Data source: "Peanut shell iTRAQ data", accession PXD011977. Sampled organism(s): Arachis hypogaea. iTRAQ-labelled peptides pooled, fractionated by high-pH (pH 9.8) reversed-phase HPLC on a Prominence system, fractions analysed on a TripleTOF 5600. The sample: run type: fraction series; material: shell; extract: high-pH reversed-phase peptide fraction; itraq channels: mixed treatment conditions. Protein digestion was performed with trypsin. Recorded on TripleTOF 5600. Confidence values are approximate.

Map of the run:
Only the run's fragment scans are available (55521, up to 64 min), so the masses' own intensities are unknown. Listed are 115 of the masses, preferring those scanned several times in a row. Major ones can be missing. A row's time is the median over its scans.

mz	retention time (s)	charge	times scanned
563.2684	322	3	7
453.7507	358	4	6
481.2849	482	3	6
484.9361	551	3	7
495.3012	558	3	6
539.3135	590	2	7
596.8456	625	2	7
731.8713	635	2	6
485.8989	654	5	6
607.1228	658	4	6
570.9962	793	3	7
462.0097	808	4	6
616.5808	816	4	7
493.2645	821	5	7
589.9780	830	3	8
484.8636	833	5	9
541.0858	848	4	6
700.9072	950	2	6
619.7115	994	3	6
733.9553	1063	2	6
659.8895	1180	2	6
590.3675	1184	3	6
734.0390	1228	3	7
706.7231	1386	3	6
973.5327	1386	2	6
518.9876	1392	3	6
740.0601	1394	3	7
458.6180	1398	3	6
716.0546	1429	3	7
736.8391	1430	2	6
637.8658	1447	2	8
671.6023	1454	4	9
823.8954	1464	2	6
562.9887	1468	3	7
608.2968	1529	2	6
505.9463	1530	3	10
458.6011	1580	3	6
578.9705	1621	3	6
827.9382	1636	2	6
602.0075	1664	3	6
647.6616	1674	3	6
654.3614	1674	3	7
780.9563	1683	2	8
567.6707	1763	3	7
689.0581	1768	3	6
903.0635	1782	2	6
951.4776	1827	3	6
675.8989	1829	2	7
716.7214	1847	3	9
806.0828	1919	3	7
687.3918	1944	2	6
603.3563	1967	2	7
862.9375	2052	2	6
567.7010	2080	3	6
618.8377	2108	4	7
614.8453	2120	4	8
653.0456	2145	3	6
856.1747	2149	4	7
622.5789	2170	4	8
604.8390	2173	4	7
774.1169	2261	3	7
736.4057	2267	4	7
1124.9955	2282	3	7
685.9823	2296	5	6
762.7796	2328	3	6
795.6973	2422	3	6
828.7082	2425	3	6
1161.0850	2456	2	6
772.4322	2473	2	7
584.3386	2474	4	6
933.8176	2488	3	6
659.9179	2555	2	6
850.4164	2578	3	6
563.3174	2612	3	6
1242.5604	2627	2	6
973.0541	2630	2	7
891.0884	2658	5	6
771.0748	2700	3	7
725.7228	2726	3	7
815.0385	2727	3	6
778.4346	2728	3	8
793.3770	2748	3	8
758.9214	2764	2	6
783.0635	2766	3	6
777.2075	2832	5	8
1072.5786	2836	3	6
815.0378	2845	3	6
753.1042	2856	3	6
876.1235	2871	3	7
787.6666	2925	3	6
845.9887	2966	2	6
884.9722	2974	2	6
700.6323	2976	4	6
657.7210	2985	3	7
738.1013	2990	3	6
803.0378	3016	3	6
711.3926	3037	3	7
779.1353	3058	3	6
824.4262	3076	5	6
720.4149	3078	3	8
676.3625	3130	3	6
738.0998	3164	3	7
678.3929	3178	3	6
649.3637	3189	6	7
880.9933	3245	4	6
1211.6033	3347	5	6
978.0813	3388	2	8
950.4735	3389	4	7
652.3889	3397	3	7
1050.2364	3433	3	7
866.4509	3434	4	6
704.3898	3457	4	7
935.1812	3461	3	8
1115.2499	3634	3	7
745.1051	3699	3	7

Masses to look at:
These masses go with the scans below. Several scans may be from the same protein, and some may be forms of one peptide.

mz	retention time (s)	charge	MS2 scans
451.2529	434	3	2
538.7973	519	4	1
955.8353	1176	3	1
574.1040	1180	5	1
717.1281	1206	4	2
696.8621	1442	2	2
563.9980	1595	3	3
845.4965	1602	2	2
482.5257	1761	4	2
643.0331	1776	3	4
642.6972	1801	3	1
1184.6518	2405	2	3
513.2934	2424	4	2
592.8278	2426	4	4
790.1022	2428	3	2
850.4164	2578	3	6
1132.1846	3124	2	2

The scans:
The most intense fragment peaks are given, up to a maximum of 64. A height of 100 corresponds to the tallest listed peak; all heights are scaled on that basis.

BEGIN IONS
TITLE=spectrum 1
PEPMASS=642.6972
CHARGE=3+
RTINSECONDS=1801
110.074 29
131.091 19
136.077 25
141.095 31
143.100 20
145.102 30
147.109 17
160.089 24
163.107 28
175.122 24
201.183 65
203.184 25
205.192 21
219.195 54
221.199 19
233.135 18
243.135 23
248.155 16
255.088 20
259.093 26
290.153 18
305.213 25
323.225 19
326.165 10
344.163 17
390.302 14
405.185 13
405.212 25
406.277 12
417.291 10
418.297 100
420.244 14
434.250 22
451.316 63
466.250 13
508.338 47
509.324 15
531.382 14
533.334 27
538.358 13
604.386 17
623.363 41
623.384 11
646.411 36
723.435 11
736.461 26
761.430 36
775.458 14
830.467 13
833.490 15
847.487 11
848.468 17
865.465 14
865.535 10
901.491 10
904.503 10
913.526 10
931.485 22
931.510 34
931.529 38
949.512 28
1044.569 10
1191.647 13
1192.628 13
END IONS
Peptide call: [iTRAQ8plex]-ILDDSTLEINGK[iTRAQ8plex]
ID confidence: probable, 90%
Competing matches: none found
Marked peaks: whole tag at 305.21, a(1)+ at 390.30, b(1)+ at 418.30, y(1)+ at 451.32, y(2)+ at 508.34, b(2)+ at 531.38, b(3)+ at 646.41, b(4)+ at 761.43, b(5)-H2O+ at 830.47, y(5)-NH3+ at 847.49, b(5)+ at 848.47, b(6)-H2O+ at 931.51, b(6)+ at 949.51, b(7)-H2O+ at 1044.57, b(8)+ at 1191.65

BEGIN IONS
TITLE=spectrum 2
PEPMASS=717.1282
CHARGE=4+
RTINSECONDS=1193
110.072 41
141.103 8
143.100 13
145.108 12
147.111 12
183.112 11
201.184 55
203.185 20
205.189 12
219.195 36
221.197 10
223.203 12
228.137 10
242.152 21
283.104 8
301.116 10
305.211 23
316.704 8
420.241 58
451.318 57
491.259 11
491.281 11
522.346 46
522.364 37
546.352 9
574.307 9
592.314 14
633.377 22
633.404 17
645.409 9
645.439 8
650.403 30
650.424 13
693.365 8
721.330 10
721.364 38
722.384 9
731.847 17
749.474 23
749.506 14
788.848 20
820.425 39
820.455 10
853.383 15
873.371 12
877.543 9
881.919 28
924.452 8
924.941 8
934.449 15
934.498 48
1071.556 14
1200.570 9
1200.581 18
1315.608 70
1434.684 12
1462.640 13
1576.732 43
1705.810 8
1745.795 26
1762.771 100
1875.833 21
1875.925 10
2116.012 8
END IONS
Peptide call: [iTRAQ8plex]-DATEVNHEDFNEGIIQVQAK[iTRAQ8plex]
ID confidence: secure, 99%
Competing matches: none found
Marked peaks: imm. H at 110.07, int(IQ) at 242.15, int(NEG-H2O) at 283.10, int(NEG) at 301.12, whole tag at 305.21, b(1)+ at 420.24, y(1)+ at 451.32, b(2)+ at 491.28, y(2)+ at 522.36, b(3)-H2O+ at 574.31, b(3)+ at 592.31, y(3)-NH3+ at 633.38, y(3)+ at 650.42, b(4)+ at 721.36, b(10)++ at 731.85, y(4)+ at 749.47, b(11)++ at 788.85, b(5)+ at 820.43, b(12)++ at 853.38, b(13)-NH3++ at 873.37, y(5)+ at 877.54, b(7)+ at 1071.56, b(8)+ at 1200.58, b(9)+ at 1315.61, b(11)+ at 1576.73, b(13)+ at 1762.77, b(14)+ at 1875.83

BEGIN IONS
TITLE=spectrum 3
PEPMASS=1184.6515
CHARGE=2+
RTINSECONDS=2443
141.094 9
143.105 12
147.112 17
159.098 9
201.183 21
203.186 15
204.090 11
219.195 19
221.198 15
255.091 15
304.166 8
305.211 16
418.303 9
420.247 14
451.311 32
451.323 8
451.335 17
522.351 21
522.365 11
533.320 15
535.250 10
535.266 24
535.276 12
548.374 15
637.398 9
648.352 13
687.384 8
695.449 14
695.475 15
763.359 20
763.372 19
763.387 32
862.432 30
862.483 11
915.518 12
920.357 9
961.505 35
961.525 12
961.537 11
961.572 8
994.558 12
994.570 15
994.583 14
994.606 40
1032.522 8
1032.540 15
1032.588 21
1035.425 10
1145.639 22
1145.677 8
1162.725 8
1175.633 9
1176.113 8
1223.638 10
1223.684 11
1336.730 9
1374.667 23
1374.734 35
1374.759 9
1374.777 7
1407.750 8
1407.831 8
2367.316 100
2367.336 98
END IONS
Peptide call: [iTRAQ8plex]-DDIDVVAINDPFIDAK[iTRAQ8plex]
ID confidence: secure, 99%
Competing matches: none found
Marked peaks: whole tag at 305.21, b(1)+ at 420.25, y(1)+ at 451.32, y(2)+ at 522.35, b(2)+ at 535.27, b(3)+ at 648.35, b(4)+ at 763.37, b(5)+ at 862.43, b(6)+ at 961.51, y(6)+ at 994.58, b(7)+ at 1032.54, b(8)+ at 1145.64, parent-H2O++ at 1175.63, parent-NH3++ at 1176.11, y(8)+ at 1223.64, y(9)+ at 1336.73, y(10)+ at 1407.75

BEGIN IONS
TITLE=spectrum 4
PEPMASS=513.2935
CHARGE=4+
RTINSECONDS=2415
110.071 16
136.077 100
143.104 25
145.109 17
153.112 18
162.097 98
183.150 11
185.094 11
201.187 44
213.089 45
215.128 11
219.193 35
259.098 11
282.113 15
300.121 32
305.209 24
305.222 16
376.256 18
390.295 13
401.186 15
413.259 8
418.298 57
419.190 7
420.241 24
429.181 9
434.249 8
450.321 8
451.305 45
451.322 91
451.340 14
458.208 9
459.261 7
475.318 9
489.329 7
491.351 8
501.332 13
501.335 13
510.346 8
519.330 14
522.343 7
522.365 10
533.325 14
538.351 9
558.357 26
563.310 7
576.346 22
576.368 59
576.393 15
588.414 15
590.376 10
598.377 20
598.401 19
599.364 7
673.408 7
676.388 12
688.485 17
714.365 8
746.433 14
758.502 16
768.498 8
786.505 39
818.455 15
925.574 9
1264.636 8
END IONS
Peptide call: [iTRAQ8plex]-LTGPIPDSFGYFK[iTRAQ8plex]
ID confidence: secure, 99%
Competing matches: none found
Marked peaks: imm. Y at 136.08, int(PDS) at 300.12, a(1)+ at 390.30, b(1)+ at 418.30, y(1)+ at 451.32, a(2)+ at 491.35, b(2)-H2O+ at 501.34, b(3)-H2O+ at 558.36, b(3)+ at 576.37, y(2)+ at 598.38, b(4)+ at 673.41, b(5)-H2O+ at 768.50, b(5)+ at 786.51, y(8)+ at 1264.64

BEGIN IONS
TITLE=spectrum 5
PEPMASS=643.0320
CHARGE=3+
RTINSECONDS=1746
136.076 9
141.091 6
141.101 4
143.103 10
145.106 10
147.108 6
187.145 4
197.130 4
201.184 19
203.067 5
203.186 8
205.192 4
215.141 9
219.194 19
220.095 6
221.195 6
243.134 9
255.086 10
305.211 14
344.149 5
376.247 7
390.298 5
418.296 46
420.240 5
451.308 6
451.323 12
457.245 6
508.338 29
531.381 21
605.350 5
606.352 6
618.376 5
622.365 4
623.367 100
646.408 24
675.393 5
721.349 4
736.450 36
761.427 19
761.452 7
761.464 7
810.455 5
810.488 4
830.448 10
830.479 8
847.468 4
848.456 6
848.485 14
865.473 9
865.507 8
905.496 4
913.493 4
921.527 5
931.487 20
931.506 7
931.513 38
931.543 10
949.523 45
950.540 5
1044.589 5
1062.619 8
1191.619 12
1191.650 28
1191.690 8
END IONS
Compared with scan 1, this peptide measures about 1.00 Da heavier. Recurring here: that scan's b(2)+, b(3)+, b(4)+, b(5)+, b(6)+, b(8)+, y(1)+ and y(2)+.
Peptide call: [iTRAQ8plex]-ILDDSTLEIN[Deamidated]GK[iTRAQ8plex]
ID confidence: secure, 99%
Competing matches: none found
Marked peaks: int(TL-CO) at 187.15, int(TL-H2O) at 197.13, int(DS) at 203.07, int(TL) at 215.14, int(LE) at 243.13, whole tag at 305.21, a(1)+ at 390.30, b(1)+ at 418.30, y(1)+ at 451.32, y(2)+ at 508.34, b(2)+ at 531.38, y(3)-NH3+ at 606.35, y(3)+ at 623.37, b(3)+ at 646.41, y(4)+ at 736.45, b(4)+ at 761.43, b(5)-H2O+ at 830.45, y(5)-H2O+ at 847.47, b(5)+ at 848.46, y(5)+ at 865.51, a(6)+ at 921.53, b(6)-H2O+ at 931.51, b(6)+ at 949.52, b(7)-H2O+ at 1044.59, b(7)+ at 1062.62, b(8)+ at 1191.65

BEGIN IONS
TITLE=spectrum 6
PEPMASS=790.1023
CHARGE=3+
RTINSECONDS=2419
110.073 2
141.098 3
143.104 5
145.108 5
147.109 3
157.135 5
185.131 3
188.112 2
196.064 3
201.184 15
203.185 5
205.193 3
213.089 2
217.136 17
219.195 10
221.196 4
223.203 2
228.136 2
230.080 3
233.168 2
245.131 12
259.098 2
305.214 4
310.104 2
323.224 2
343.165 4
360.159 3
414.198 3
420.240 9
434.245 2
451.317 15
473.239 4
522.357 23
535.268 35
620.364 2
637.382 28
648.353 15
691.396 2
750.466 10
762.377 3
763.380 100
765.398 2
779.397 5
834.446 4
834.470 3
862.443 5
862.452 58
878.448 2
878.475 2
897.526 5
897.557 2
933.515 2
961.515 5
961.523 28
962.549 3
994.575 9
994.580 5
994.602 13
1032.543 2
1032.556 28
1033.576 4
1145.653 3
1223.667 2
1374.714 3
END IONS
Same neutral mass as scan 3, at another charge and at about the same time. Recurring here: that scan's b(4)+, b(5)+, b(6)+, b(7)+, b(8)+, y(1)+, y(2)+ and y(6)+.
Peptide call: [iTRAQ8plex]-DDIDVVAINDPFIDAK[iTRAQ8plex]
ID confidence: secure, 99%
Competing matches: none found
Marked peaks: int(DP) at 213.09, int(PF-CO) at 217.14, int(IN) at 228.14, int(PF) at 245.13, whole tag at 305.21, int(IND) at 343.17, int(DPF) at 360.16, int(AIND) at 414.20, b(1)+ at 420.24, y(1)+ at 451.32, int(DPFI) at 473.24, y(2)+ at 522.36, b(2)+ at 535.27, a(3)+ at 620.36, y(3)+ at 637.38, b(3)+ at 648.35, y(4)+ at 750.47, b(4)+ at 763.38, a(5)+ at 834.45, b(5)+ at 862.44, y(5)+ at 897.53, a(6)+ at 933.52, b(6)+ at 961.52, y(6)+ at 994.58, b(7)+ at 1032.56, b(8)+ at 1145.65, y(8)+ at 1223.67, b(10)+ at 1374.71

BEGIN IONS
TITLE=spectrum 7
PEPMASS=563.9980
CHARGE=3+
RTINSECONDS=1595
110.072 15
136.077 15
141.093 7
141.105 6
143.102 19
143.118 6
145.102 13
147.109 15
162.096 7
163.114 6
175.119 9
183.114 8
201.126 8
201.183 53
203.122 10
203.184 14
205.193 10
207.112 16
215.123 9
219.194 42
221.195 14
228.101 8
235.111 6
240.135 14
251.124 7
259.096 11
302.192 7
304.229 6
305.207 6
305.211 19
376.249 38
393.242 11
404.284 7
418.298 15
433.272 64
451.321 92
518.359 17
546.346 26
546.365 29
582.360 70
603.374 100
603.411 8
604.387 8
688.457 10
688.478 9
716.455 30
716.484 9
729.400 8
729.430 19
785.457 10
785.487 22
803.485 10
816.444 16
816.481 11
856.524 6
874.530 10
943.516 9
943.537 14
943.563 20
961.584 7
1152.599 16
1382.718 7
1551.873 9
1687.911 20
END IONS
Peptide call: [iTRAQ8plex]-AGIGLSASFMK[iTRAQ8plex]
ID confidence: secure, 99%
Competing matches: none found
Marked peaks: whole tag at 305.21, b(1)+ at 376.25, b(2)+ at 433.27, y(1)+ at 451.32, a(3)+ at 518.36, b(3)+ at 546.35, y(2)+ at 582.36, b(4)+ at 603.37, b(5)+ at 716.46, y(3)+ at 729.43, b(6)-H2O+ at 785.49, b(6)+ at 803.49, y(4)+ at 816.44, b(7)-H2O+ at 856.52, b(7)+ at 874.53, b(8)-H2O+ at 943.56

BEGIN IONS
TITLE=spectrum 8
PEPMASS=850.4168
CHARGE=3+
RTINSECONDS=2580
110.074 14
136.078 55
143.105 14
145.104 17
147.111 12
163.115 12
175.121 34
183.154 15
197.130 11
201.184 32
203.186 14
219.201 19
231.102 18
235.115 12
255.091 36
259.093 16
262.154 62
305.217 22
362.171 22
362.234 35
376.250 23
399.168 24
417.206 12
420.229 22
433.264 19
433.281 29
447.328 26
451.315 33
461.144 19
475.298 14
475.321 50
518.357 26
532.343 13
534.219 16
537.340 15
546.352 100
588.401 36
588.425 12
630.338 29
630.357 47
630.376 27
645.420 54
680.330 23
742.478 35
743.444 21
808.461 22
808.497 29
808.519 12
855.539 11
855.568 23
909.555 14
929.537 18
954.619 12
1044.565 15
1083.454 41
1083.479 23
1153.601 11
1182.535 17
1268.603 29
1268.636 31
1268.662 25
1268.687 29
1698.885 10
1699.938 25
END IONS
Peptide call: [iTRAQ8plex]-GILGYTDEDVVSNDFVGDSRS
ID confidence: secure, 98%
Competing matches: none found
Marked peaks: imm. Y at 136.08, y(2)+ at 262.15, int(DFV) at 362.17, b(1)+ at 362.23, a(2)+ at 447.33, b(2)+ at 475.32, b(3)+ at 588.40, b(4)+ at 645.42, b(5)+ at 808.50, y(10)+ at 1083.48, b(8)+ at 1153.60, y(11)+ at 1182.54, b(9)+ at 1268.64

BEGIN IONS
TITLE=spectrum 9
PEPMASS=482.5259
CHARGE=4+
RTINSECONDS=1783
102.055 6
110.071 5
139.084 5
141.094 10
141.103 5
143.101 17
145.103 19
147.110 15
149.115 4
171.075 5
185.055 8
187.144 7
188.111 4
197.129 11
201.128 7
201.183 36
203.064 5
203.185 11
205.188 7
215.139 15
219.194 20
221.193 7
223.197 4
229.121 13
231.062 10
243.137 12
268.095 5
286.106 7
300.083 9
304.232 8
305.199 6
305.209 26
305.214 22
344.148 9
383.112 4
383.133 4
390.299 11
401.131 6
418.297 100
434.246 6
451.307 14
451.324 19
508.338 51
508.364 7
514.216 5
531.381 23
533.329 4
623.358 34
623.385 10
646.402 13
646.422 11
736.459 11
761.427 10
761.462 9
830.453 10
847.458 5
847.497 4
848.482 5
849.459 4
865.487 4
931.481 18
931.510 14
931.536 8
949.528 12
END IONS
The same neutral mass as scan 5, at another charge. The peaks in common include that scan's b(3)+, b(4)+, b(6)+, y(1)+, y(2)+, y(3)+, y(4)+ and y(5)+.
Peptide call: [iTRAQ8plex]-ILDDSTLEIN[Deamidated]GK[iTRAQ8plex]
ID confidence: secure, 99%
Competing matches: none found
Marked peaks: imm. E at 102.06, int(DS-H2O) at 185.06, int(TL-CO) at 187.14, int(TL-H2O) at 197.13, int(DS) at 203.06, int(TL) at 215.14, int(DD) at 231.06, whole tag at 305.21, a(1)+ at 390.30, b(1)+ at 418.30, y(1)+ at 451.32, y(2)+ at 508.34, b(2)+ at 531.38, y(3)+ at 623.36, b(3)+ at 646.40, y(4)+ at 736.46, b(4)+ at 761.43, b(5)-H2O+ at 830.45, y(5)-H2O+ at 847.50, b(5)+ at 848.48, y(5)+ at 865.49, b(6)-H2O+ at 931.51, b(6)+ at 949.53

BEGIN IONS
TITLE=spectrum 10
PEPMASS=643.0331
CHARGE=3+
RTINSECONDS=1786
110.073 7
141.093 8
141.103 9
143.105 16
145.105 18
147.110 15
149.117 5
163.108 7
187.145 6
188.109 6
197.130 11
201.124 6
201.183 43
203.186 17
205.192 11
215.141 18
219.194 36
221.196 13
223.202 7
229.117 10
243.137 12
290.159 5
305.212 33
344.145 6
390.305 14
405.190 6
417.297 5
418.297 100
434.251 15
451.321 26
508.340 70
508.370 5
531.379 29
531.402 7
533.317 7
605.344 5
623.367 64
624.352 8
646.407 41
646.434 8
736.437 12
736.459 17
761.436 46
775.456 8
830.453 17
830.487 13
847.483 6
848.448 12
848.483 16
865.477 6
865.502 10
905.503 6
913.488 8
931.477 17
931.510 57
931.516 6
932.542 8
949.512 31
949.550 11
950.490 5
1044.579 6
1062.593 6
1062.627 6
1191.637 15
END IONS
The same neutral mass as scan 9, in a different charge state and at about the same time. The peaks in common include scan 9's b(4)+, b(5)+, b(6)+, y(1)+, y(2)+, y(3)+, y(4)+ and y(5)+.
Peptide call: [iTRAQ8plex]-ILDDSTLEIN[Deamidated]GK[iTRAQ8plex]
ID confidence: secure, 99%
Competing matches: none found
Marked peaks: int(TL-CO) at 187.15, int(TL-H2O) at 197.13, int(LD-CO) at 201.12, int(TL) at 215.14, int(LD) at 229.12, whole tag at 305.21, int(LDD) at 344.15, a(1)+ at 390.31, b(1)+ at 418.30, y(1)+ at 451.32, y(2)+ at 508.34, b(2)+ at 531.38, y(3)+ at 623.37, b(3)+ at 646.41, y(4)+ at 736.46, b(4)+ at 761.44, b(5)-H2O+ at 830.45, y(5)-H2O+ at 847.48, b(5)+ at 848.48, y(5)+ at 865.50, b(6)-H2O+ at 931.51, b(6)+ at 949.51, b(7)-H2O+ at 1044.58, b(7)+ at 1062.59, b(8)+ at 1191.64

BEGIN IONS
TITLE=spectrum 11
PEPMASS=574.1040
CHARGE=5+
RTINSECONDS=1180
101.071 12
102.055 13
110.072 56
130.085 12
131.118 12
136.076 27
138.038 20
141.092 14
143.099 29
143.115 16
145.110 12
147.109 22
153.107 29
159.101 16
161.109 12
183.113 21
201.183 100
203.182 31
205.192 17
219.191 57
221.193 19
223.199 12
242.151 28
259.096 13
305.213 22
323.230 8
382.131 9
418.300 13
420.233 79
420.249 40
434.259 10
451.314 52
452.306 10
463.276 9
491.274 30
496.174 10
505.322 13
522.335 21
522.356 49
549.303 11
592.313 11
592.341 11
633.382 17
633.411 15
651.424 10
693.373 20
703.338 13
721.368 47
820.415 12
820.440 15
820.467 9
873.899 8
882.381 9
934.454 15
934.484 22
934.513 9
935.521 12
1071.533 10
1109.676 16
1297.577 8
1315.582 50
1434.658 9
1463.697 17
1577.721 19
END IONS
Relative to scan 2, the neutral mass is about 1.00 Da heavier. Recurring here: scan 2's b(2)+, b(3)+, b(4)+, b(5)+, b(7)+, b(9)+, y(1)+ and y(2)+. Shifted by that mass: scan 2's b(11)+ to 1577.72.
Peptide call: [iTRAQ8plex]-DATEVNHEDFN[Deamidated]EGIIQVQAK[iTRAQ8plex]
ID confidence: uncertain, 50%
Competing matches: [iTRAQ8plex]-DATEVNHEDFNEGIIQVQAK[iTRAQ8plex] via the M+1 peak (outside chance, 35%); none of these (outside chance, 15%)
Marked peaks under the best match: imm. Q at 101.07, imm. E at 102.06, imm. H at 110.07, whole tag at 305.21, int(HED) at 382.13, b(1)+ at 420.23, y(1)+ at 451.31, a(2)+ at 463.28, b(2)+ at 491.27, int(NHED) at 496.17, y(2)-NH3+ at 505.32, y(2)+ at 522.36, b(3)+ at 592.31, y(3)-NH3+ at 633.38, a(4)+ at 693.37, b(4)+ at 721.37, b(5)+ at 820.44, b(13)++ at 882.38, b(6)+ at 934.48, b(7)+ at 1071.53, b(9)-H2O+ at 1297.58, b(9)+ at 1315.58, b(11)+ at 1577.72

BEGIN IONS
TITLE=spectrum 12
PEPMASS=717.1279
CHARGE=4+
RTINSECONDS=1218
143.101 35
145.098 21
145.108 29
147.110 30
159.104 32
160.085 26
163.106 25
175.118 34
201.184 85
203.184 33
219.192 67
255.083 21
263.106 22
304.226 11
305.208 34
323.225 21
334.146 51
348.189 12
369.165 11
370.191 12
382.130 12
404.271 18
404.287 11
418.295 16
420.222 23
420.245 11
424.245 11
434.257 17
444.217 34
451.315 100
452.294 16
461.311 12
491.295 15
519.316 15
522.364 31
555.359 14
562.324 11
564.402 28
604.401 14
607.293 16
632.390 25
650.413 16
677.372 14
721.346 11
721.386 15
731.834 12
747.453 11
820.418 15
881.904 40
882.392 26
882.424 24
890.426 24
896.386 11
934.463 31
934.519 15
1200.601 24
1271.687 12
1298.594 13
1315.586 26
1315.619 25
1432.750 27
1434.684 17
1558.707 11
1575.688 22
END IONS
The same precursor as scan 2 and at about the same time. The peaks in common include scan 2's b(1)+, b(8)+, b(9)+, b(10)++, y(1)+, y(2)+ and y(3)+.
Peptide call: [iTRAQ8plex]-DATEVNHEDFNEGIIQVQAK[iTRAQ8plex]
ID confidence: probable, 90%
Competing matches: none found
Marked peaks: b(1)+ at 420.25, y(1)+ at 451.32, y(2)+ at 522.36, y(3)+ at 650.41, b(4)+ at 721.39, b(10)++ at 731.83, b(13)++ at 881.90, b(6)+ at 934.46, b(8)+ at 1200.60, b(9)-NH3+ at 1298.59, b(9)+ at 1315.62, b(11)-H2O+ at 1558.71

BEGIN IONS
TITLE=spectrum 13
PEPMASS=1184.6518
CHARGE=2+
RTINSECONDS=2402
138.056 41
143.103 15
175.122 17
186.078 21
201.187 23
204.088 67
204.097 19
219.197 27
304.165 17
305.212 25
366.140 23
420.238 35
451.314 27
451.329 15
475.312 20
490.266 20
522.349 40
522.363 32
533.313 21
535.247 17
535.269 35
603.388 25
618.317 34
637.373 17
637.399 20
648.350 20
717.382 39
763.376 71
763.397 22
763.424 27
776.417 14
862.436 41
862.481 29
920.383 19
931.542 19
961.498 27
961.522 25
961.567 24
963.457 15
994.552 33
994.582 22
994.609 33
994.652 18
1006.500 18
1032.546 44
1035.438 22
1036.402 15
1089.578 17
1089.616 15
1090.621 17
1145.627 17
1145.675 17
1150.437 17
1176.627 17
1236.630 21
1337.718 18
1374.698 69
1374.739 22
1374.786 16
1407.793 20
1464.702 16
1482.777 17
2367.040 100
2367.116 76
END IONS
Same precursor as scan 3. Shared peaks include that scan's b(4)+, b(5)+, b(6)+, b(7)+, b(8)+, y(1)+, y(2)+ and y(6)+.
Peptide call: [iTRAQ8plex]-DDIDVVAINDPFIDAK[iTRAQ8plex]
ID confidence: secure, 99%
Competing matches: none found
Marked peaks: whole tag at 305.21, b(1)+ at 420.24, y(1)+ at 451.31, y(2)+ at 522.35, b(2)+ at 535.27, y(3)+ at 637.37, b(3)+ at 648.35, b(4)+ at 763.38, b(5)+ at 862.44, b(6)+ at 961.52, y(6)+ at 994.58, b(7)+ at 1032.55, b(8)+ at 1145.63, b(10)+ at 1374.70, y(10)+ at 1407.79

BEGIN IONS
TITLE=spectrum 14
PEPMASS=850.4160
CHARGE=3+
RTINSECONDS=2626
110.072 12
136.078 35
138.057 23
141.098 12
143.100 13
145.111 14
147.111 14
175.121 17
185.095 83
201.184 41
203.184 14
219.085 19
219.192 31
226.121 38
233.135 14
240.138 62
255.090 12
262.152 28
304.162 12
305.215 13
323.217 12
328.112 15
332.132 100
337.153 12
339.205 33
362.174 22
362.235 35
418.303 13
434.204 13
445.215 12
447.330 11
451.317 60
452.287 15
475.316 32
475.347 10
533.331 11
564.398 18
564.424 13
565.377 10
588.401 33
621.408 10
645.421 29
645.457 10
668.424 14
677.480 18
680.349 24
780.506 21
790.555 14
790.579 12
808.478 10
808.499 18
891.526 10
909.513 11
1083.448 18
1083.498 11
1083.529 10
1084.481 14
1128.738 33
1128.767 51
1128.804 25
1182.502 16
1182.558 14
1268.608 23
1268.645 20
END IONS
The same precursor as scan 8. Recurring here: scan 8's b(1)+, b(2)+, b(3)+, b(4)+, b(5)+, b(9)+, y(2)+ and y(11)+.
Peptide call: [iTRAQ8plex]-GILGYTDEDVVSNDFVGDSRS
ID confidence: favoured, 75%
Competing matches: none of these (outside chance, 25%)
Marked peaks: imm. Y at 136.08, y(2)+ at 262.15, whole tag at 305.22, b(1)+ at 362.24, a(2)+ at 447.33, b(2)+ at 475.32, b(3)+ at 588.40, b(4)+ at 645.42, b(5)+ at 808.48, b(6)-H2O+ at 891.53, y(11)+ at 1182.56, b(9)+ at 1268.65

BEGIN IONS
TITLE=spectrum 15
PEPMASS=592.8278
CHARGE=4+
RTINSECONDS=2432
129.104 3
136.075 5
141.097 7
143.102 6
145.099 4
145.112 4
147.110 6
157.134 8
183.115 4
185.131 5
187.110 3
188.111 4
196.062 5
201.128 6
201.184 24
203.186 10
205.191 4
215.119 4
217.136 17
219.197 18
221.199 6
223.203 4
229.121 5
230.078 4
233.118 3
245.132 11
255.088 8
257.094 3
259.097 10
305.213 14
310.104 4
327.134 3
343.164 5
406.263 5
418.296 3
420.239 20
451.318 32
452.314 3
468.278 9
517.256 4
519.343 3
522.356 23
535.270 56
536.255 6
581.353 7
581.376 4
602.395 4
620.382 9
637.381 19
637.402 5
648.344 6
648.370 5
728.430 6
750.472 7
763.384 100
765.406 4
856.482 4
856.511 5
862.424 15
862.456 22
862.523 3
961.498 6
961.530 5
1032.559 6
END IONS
The same neutral mass as scan 6, in a different charge state and at about the same time. Shared peaks include scan 6's b(4)+, b(5)+, b(6)+, b(7)+, y(1)+, y(2)+, y(3)+ and y(4)+.
Peptide call: [iTRAQ8plex]-DDIDVVAINDPFIDAK[iTRAQ8plex]
ID confidence: secure, 99%
Competing matches: none found
Marked peaks: int(AI-CO) at 157.13, int(AI) at 185.13, int(PF-CO) at 217.14, int(DI) at 229.12, int(ND) at 230.08, int(PF) at 245.13, whole tag at 305.21, int(NDP) at 327.13, int(IND) at 343.16, b(1)+ at 420.24, y(1)+ at 451.32, b(2)-H2O+ at 517.26, y(2)+ at 522.36, b(2)+ at 535.27, y(3)+ at 637.38, b(3)+ at 648.34, y(4)+ at 750.47, b(4)+ at 763.38, b(5)+ at 862.46, b(6)+ at 961.53, b(7)+ at 1032.56

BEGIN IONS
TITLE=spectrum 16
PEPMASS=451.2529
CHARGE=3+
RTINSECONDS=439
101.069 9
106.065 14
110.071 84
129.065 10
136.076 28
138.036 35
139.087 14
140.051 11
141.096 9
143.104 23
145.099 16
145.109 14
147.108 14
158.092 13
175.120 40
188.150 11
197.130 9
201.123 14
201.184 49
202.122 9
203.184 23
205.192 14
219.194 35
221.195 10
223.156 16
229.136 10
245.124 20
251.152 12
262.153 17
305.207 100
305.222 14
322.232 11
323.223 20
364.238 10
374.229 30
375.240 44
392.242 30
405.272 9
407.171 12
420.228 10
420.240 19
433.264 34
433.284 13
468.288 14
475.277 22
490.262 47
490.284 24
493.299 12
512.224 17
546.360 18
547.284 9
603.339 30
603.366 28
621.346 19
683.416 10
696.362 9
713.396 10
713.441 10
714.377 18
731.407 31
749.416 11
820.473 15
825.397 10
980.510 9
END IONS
Peptide call: [iTRAQ8plex]-STQQIDISR
ID confidence: secure, 99%
Competing matches: none found
Marked peaks: y(1)-NH3+ at 158.09, y(1)+ at 175.12, y(2)-NH3+ at 245.12, y(2)+ at 262.15, y(3)+ at 375.24, b(1)+ at 392.24, b(2)-H2O+ at 475.28, y(4)+ at 490.26, b(2)+ at 493.30, y(5)+ at 603.34, b(3)+ at 621.35, y(6)-H2O+ at 713.40, y(6)-NH3+ at 714.38, y(6)+ at 731.41, b(4)+ at 749.42

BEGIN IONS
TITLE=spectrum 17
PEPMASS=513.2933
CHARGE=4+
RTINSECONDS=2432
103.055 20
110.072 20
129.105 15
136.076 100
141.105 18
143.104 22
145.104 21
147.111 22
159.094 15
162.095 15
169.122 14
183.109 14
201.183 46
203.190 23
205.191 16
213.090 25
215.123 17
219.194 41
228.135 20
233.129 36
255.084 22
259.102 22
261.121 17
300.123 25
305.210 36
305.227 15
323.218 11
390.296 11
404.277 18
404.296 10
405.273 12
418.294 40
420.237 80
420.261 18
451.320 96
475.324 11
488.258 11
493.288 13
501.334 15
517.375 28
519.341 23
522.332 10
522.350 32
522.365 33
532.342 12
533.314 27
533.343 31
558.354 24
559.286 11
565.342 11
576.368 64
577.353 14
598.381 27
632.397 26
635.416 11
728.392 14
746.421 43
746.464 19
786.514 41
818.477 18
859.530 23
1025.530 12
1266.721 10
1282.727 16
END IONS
The same precursor as scan 4 and at about the same time. Shared peaks include that scan's b(1)+, b(3)+, b(5)+, y(1)+ and y(2)+.
Peptide call: [iTRAQ8plex]-LTGPIPDSFGYFK[iTRAQ8plex]
ID confidence: secure, 99%
Competing matches: none found
Marked peaks: imm. Y at 136.08, a(1)+ at 390.30, b(1)+ at 418.29, y(1)+ at 451.32, b(2)-H2O+ at 501.33, b(2)+ at 519.34, b(3)-H2O+ at 558.35, b(3)+ at 576.37, y(2)+ at 598.38, b(5)+ at 786.51, y(4)+ at 818.48

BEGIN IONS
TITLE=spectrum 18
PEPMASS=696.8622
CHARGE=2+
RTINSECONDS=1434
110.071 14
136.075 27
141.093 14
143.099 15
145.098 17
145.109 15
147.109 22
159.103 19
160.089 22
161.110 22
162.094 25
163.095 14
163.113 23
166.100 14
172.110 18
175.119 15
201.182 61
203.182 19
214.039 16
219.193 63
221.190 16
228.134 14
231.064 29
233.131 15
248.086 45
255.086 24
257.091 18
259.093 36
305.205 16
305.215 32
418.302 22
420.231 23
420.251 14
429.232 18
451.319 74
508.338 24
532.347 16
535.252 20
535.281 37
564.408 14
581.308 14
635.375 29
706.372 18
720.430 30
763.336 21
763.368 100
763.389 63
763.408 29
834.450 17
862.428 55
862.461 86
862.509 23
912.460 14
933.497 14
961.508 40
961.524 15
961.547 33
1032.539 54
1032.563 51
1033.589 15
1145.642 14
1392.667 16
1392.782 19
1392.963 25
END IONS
Compared with scan 15, the neutral mass is about 975.57 Da lighter. The peaks in common include scan 15's b(1)+, b(4)+, b(5)+, b(6)+ and b(7)+.
Peptide call: [iTRAQ8plex]-DDIDVVAIND
ID confidence: secure, 99%
Competing matches: none found
Marked peaks: y(2)-NH3+ at 231.06, y(2)+ at 248.09, b(1)+ at 420.23, b(4)+ at 763.37, a(5)+ at 834.45, b(5)+ at 862.46, b(6)+ at 961.51, b(7)+ at 1032.56, b(8)+ at 1145.64

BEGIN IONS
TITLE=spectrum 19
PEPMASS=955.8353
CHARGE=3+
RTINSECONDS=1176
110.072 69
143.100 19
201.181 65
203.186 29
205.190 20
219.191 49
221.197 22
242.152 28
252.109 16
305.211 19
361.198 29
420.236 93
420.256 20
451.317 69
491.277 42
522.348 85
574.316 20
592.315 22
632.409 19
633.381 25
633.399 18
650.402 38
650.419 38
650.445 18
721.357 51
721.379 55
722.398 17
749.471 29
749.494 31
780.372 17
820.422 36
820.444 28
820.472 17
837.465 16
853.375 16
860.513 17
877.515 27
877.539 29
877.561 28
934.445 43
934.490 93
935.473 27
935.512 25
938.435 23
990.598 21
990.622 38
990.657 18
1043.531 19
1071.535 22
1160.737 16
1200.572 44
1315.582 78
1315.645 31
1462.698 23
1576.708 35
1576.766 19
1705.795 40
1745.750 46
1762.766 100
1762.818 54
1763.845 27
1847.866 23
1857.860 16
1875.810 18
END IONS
The same neutral mass as scan 2, in a different charge state and at about the same time. The peaks in common include scan 2's b(9)+, b(11)+, b(12)++, b(13)+, y(1)+, y(3)+, y(4)+ and y(5)+.
Peptide call: [iTRAQ8plex]-DATEVNHEDFNEGIIQVQAK[iTRAQ8plex]
ID confidence: secure, 99%
Competing matches: none found
Marked peaks: imm. H at 110.07, int(IQ) at 242.15, int(NH) at 252.11, whole tag at 305.21, b(1)+ at 420.24, y(1)+ at 451.32, b(2)+ at 491.28, y(2)+ at 522.35, b(3)-H2O+ at 574.32, b(3)+ at 592.32, y(3)-NH3+ at 633.38, y(3)+ at 650.42, b(4)+ at 721.36, y(4)+ at 749.47, b(5)+ at 820.44, b(12)++ at 853.38, y(5)-NH3+ at 860.51, y(5)+ at 877.54, b(6)+ at 934.49, b(14)++ at 938.44, y(6)+ at 990.62, b(7)+ at 1071.54, y(8)+ at 1160.74, b(8)+ at 1200.57, b(9)+ at 1315.58, b(10)+ at 1462.70, b(11)+ at 1576.71, b(12)+ at 1705.80, b(13)-NH3+ at 1745.75, b(13)+ at 1762.77, b(14)-H2O+ at 1857.86

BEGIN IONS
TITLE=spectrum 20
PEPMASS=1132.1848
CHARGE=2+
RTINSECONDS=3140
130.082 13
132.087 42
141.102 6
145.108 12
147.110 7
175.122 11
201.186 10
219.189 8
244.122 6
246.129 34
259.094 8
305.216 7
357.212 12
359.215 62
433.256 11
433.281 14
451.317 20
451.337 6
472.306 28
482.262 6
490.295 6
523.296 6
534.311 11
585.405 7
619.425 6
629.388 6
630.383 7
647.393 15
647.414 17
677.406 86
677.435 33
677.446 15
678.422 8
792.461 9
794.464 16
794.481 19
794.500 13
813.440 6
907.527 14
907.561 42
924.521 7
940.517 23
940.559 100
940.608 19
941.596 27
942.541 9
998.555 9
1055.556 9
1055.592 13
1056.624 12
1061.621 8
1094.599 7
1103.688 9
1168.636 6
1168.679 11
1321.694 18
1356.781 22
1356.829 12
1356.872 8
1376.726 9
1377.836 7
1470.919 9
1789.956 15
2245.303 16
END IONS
Peptide call: [iTRAQ8plex]-QTIFLPVVGLVDPEK[iTRAQ8plex]
ID confidence: secure, 99%
Competing matches: none found
Marked peaks: y(1)+ at 451.32, b(2)+ at 534.31, b(3)-H2O+ at 629.39, y(9)++ at 630.38, b(3)+ at 647.39, y(3)+ at 677.41, b(4)+ at 794.46, y(14)-NH3++ at 907.53, b(5)+ at 907.56, y(7)+ at 1061.62, b(7)+ at 1103.69, y(10)+ at 1356.78

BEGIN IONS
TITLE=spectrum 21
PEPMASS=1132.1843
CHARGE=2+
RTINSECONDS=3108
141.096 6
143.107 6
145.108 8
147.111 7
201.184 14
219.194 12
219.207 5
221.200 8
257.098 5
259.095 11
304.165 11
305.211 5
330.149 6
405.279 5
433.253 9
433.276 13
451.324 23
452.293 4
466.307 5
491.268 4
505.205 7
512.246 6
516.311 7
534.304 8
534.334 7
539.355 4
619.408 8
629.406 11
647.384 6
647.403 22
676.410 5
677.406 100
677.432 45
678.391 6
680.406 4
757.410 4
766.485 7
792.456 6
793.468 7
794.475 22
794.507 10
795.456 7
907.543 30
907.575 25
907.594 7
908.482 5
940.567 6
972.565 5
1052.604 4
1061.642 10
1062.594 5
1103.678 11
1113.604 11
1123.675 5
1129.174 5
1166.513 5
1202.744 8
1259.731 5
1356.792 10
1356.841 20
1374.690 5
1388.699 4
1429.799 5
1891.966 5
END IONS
The same precursor as scan 20. Shared peaks include scan 20's b(3)+, b(4)+, b(5)+, b(7)+, y(1)+, y(3)+ and y(10)+.
Peptide call: [iTRAQ8plex]-QTIFLPVVGLVDPEK[iTRAQ8plex]
ID confidence: secure, 99%
Competing matches: none found
Marked peaks: whole tag at 305.21, a(1)+ at 405.28, b(1)+ at 433.28, y(1)+ at 451.32, b(2)-H2O+ at 516.31, a(3)+ at 619.41, b(3)+ at 647.40, y(3)+ at 677.41, y(4)+ at 792.46, b(4)+ at 794.48, b(5)+ at 907.54, b(7)+ at 1103.68, parent-NH3++ at 1123.68, b(8)+ at 1202.74, y(9)+ at 1259.73, y(10)+ at 1356.79

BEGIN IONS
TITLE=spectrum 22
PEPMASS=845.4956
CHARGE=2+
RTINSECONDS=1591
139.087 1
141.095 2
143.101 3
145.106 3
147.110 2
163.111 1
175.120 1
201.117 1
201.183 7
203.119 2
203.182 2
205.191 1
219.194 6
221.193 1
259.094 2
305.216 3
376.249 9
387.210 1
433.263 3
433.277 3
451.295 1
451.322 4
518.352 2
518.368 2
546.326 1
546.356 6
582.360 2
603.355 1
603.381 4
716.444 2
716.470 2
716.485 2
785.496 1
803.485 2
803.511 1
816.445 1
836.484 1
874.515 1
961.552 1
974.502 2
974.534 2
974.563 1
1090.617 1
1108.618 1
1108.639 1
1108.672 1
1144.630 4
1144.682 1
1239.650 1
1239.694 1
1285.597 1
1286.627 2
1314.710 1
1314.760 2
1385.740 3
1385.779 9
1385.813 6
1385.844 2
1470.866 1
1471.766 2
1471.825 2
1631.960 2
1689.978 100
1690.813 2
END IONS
Same neutral mass as scan 7, at another charge and at about the same time. Shared peaks include scan 7's b(3)+, b(4)+, b(5)+, b(6)+, b(7)+, y(1)+, y(2)+ and y(4)+.
Peptide call: [iTRAQ8plex]-AGIGLSASFMK[iTRAQ8plex]
ID confidence: secure, 99%
Competing matches: none found
Marked peaks: whole tag at 305.22, b(1)+ at 376.25, b(2)+ at 433.28, y(1)+ at 451.32, a(3)+ at 518.37, b(3)+ at 546.36, y(2)+ at 582.36, b(4)+ at 603.38, b(5)+ at 716.47, b(6)-H2O+ at 785.50, b(6)+ at 803.49, y(4)+ at 816.45, parent-H2O++ at 836.48, b(7)+ at 874.52, b(8)+ at 961.55, y(6)+ at 974.53, b(9)-H2O+ at 1090.62, b(9)+ at 1108.64, y(8)+ at 1144.63, b(10)+ at 1239.65, y(9)-H2O+ at 1239.69, y(10)+ at 1314.76, parent+ at 1689.98

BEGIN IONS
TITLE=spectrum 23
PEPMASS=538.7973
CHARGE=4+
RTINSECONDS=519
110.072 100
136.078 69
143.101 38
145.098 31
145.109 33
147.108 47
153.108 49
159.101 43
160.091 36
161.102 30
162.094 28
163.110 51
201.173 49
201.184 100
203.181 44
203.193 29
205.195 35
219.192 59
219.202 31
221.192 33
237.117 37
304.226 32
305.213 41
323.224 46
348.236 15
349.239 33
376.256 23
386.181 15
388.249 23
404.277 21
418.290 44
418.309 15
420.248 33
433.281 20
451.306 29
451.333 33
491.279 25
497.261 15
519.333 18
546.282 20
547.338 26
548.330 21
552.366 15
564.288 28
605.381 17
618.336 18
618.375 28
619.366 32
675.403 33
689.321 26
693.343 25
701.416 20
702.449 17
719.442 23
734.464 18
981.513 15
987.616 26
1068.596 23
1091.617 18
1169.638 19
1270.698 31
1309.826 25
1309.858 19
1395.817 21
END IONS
Peptide call: [iTRAQ8plex]-IEATYTTSSGETK[iTRAQ8plex]R
ID confidence: probable, 90%
Competing matches: none found
Marked peaks: imm. Y at 136.08, whole tag at 305.21, b(1)+ at 418.29, y(6)++ at 491.28, b(2)+ at 547.34, b(3)+ at 618.38, b(4)-H2O+ at 701.42, y(7)+ at 1068.60, y(8)+ at 1169.64, y(9)+ at 1270.70

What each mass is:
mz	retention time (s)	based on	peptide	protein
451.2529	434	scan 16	[iTRAQ8plex]-STQQIDISR	Leucine-rich repeat-containing N-terminal plant-type domain-containing protein (A0A445CL92)
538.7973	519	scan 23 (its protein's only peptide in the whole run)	[iTRAQ8plex]-IEATYTTSSGETK[iTRAQ8plex]R	7-dehydrocholesterol reductase (A0A444ZBB2) (rests on one peptide)
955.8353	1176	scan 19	[iTRAQ8plex]-DATEVNHEDFNEGIIQVQAK[iTRAQ8plex]	AAA+ ATPase domain-containing protein (A0A444YJW3)
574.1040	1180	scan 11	[iTRAQ8plex]-DATEVNHEDFN[Deamidated]EGIIQVQAK[iTRAQ8plex] (uncertain)	AAA+ ATPase domain-containing protein (A0A444YJW3)
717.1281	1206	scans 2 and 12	[iTRAQ8plex]-DATEVNHEDFNEGIIQVQAK[iTRAQ8plex]	AAA+ ATPase domain-containing protein (A0A444YJW3)
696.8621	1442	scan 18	[iTRAQ8plex]-DDIDVVAIND	Glyceraldehyde-3-phosphate dehydrogenase (A0A444Y0K0)
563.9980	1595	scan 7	[iTRAQ8plex]-AGIGLSASFMK[iTRAQ8plex]	Glyceraldehyde-3-phosphate dehydrogenase (A0A444Y0K0)
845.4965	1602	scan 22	[iTRAQ8plex]-AGIGLSASFMK[iTRAQ8plex]	Glyceraldehyde-3-phosphate dehydrogenase (A0A444Y0K0)
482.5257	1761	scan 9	[iTRAQ8plex]-ILDDSTLEIN[Deamidated]GK[iTRAQ8plex]	Glyceraldehyde-3-phosphate dehydrogenase (A0A444Y0K0)
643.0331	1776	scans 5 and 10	[iTRAQ8plex]-ILDDSTLEIN[Deamidated]GK[iTRAQ8plex]	Glyceraldehyde-3-phosphate dehydrogenase (A0A444Y0K0)
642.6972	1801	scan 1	[iTRAQ8plex]-ILDDSTLEINGK[iTRAQ8plex]	Glyceraldehyde-3-phosphate dehydrogenase (A0A444Y0K0)
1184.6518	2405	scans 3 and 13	[iTRAQ8plex]-DDIDVVAINDPFIDAK[iTRAQ8plex]	Glyceraldehyde-3-phosphate dehydrogenase (A0A444Y0K0)
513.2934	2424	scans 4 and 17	[iTRAQ8plex]-LTGPIPDSFGYFK[iTRAQ8plex]	Leucine-rich repeat-containing N-terminal plant-type domain-containing protein (A0A445CL92)
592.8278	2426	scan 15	[iTRAQ8plex]-DDIDVVAINDPFIDAK[iTRAQ8plex]	Glyceraldehyde-3-phosphate dehydrogenase (A0A444Y0K0)
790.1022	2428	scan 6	[iTRAQ8plex]-DDIDVVAINDPFIDAK[iTRAQ8plex]	Glyceraldehyde-3-phosphate dehydrogenase (A0A444Y0K0)
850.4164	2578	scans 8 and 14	[iTRAQ8plex]-GILGYTDEDVVSNDFVGDSRS	Glyceraldehyde-3-phosphate dehydrogenase (A0A444Y0K0)
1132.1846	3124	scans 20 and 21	[iTRAQ8plex]-QTIFLPVVGLVDPEK[iTRAQ8plex]	AAA+ ATPase domain-containing protein (A0A444YJW3)

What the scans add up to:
- Scans 1, 3, 5, 6, 7, 8, 9, 10, 13, 15, 18 and 22: 5 peptides of Glyceraldehyde-3-phosphate dehydrogenase (Ahy_B08g090770, A0A444Y0K0). These scans cover residues 32-47, 68-79, 279-299 and 306-316 of its 345 residues. Scan 14 may belong here too.
- Scans 2, 11, 12, 19, 20 and 21: 2 peptides of AAA+ ATPase domain-containing protein (Ahy_B06g081011, A0A444YJW3). These scans cover residues 130-144 and 411-430 of its 439 residues.
- Scans 4, 16 and 17: 2 peptides of Leucine-rich repeat-containing N-terminal plant-type domain-containing protein (Ahy_A06g026681, A0A445CL92). These scans cover residues 179-191 and 240-248 of its 332 residues.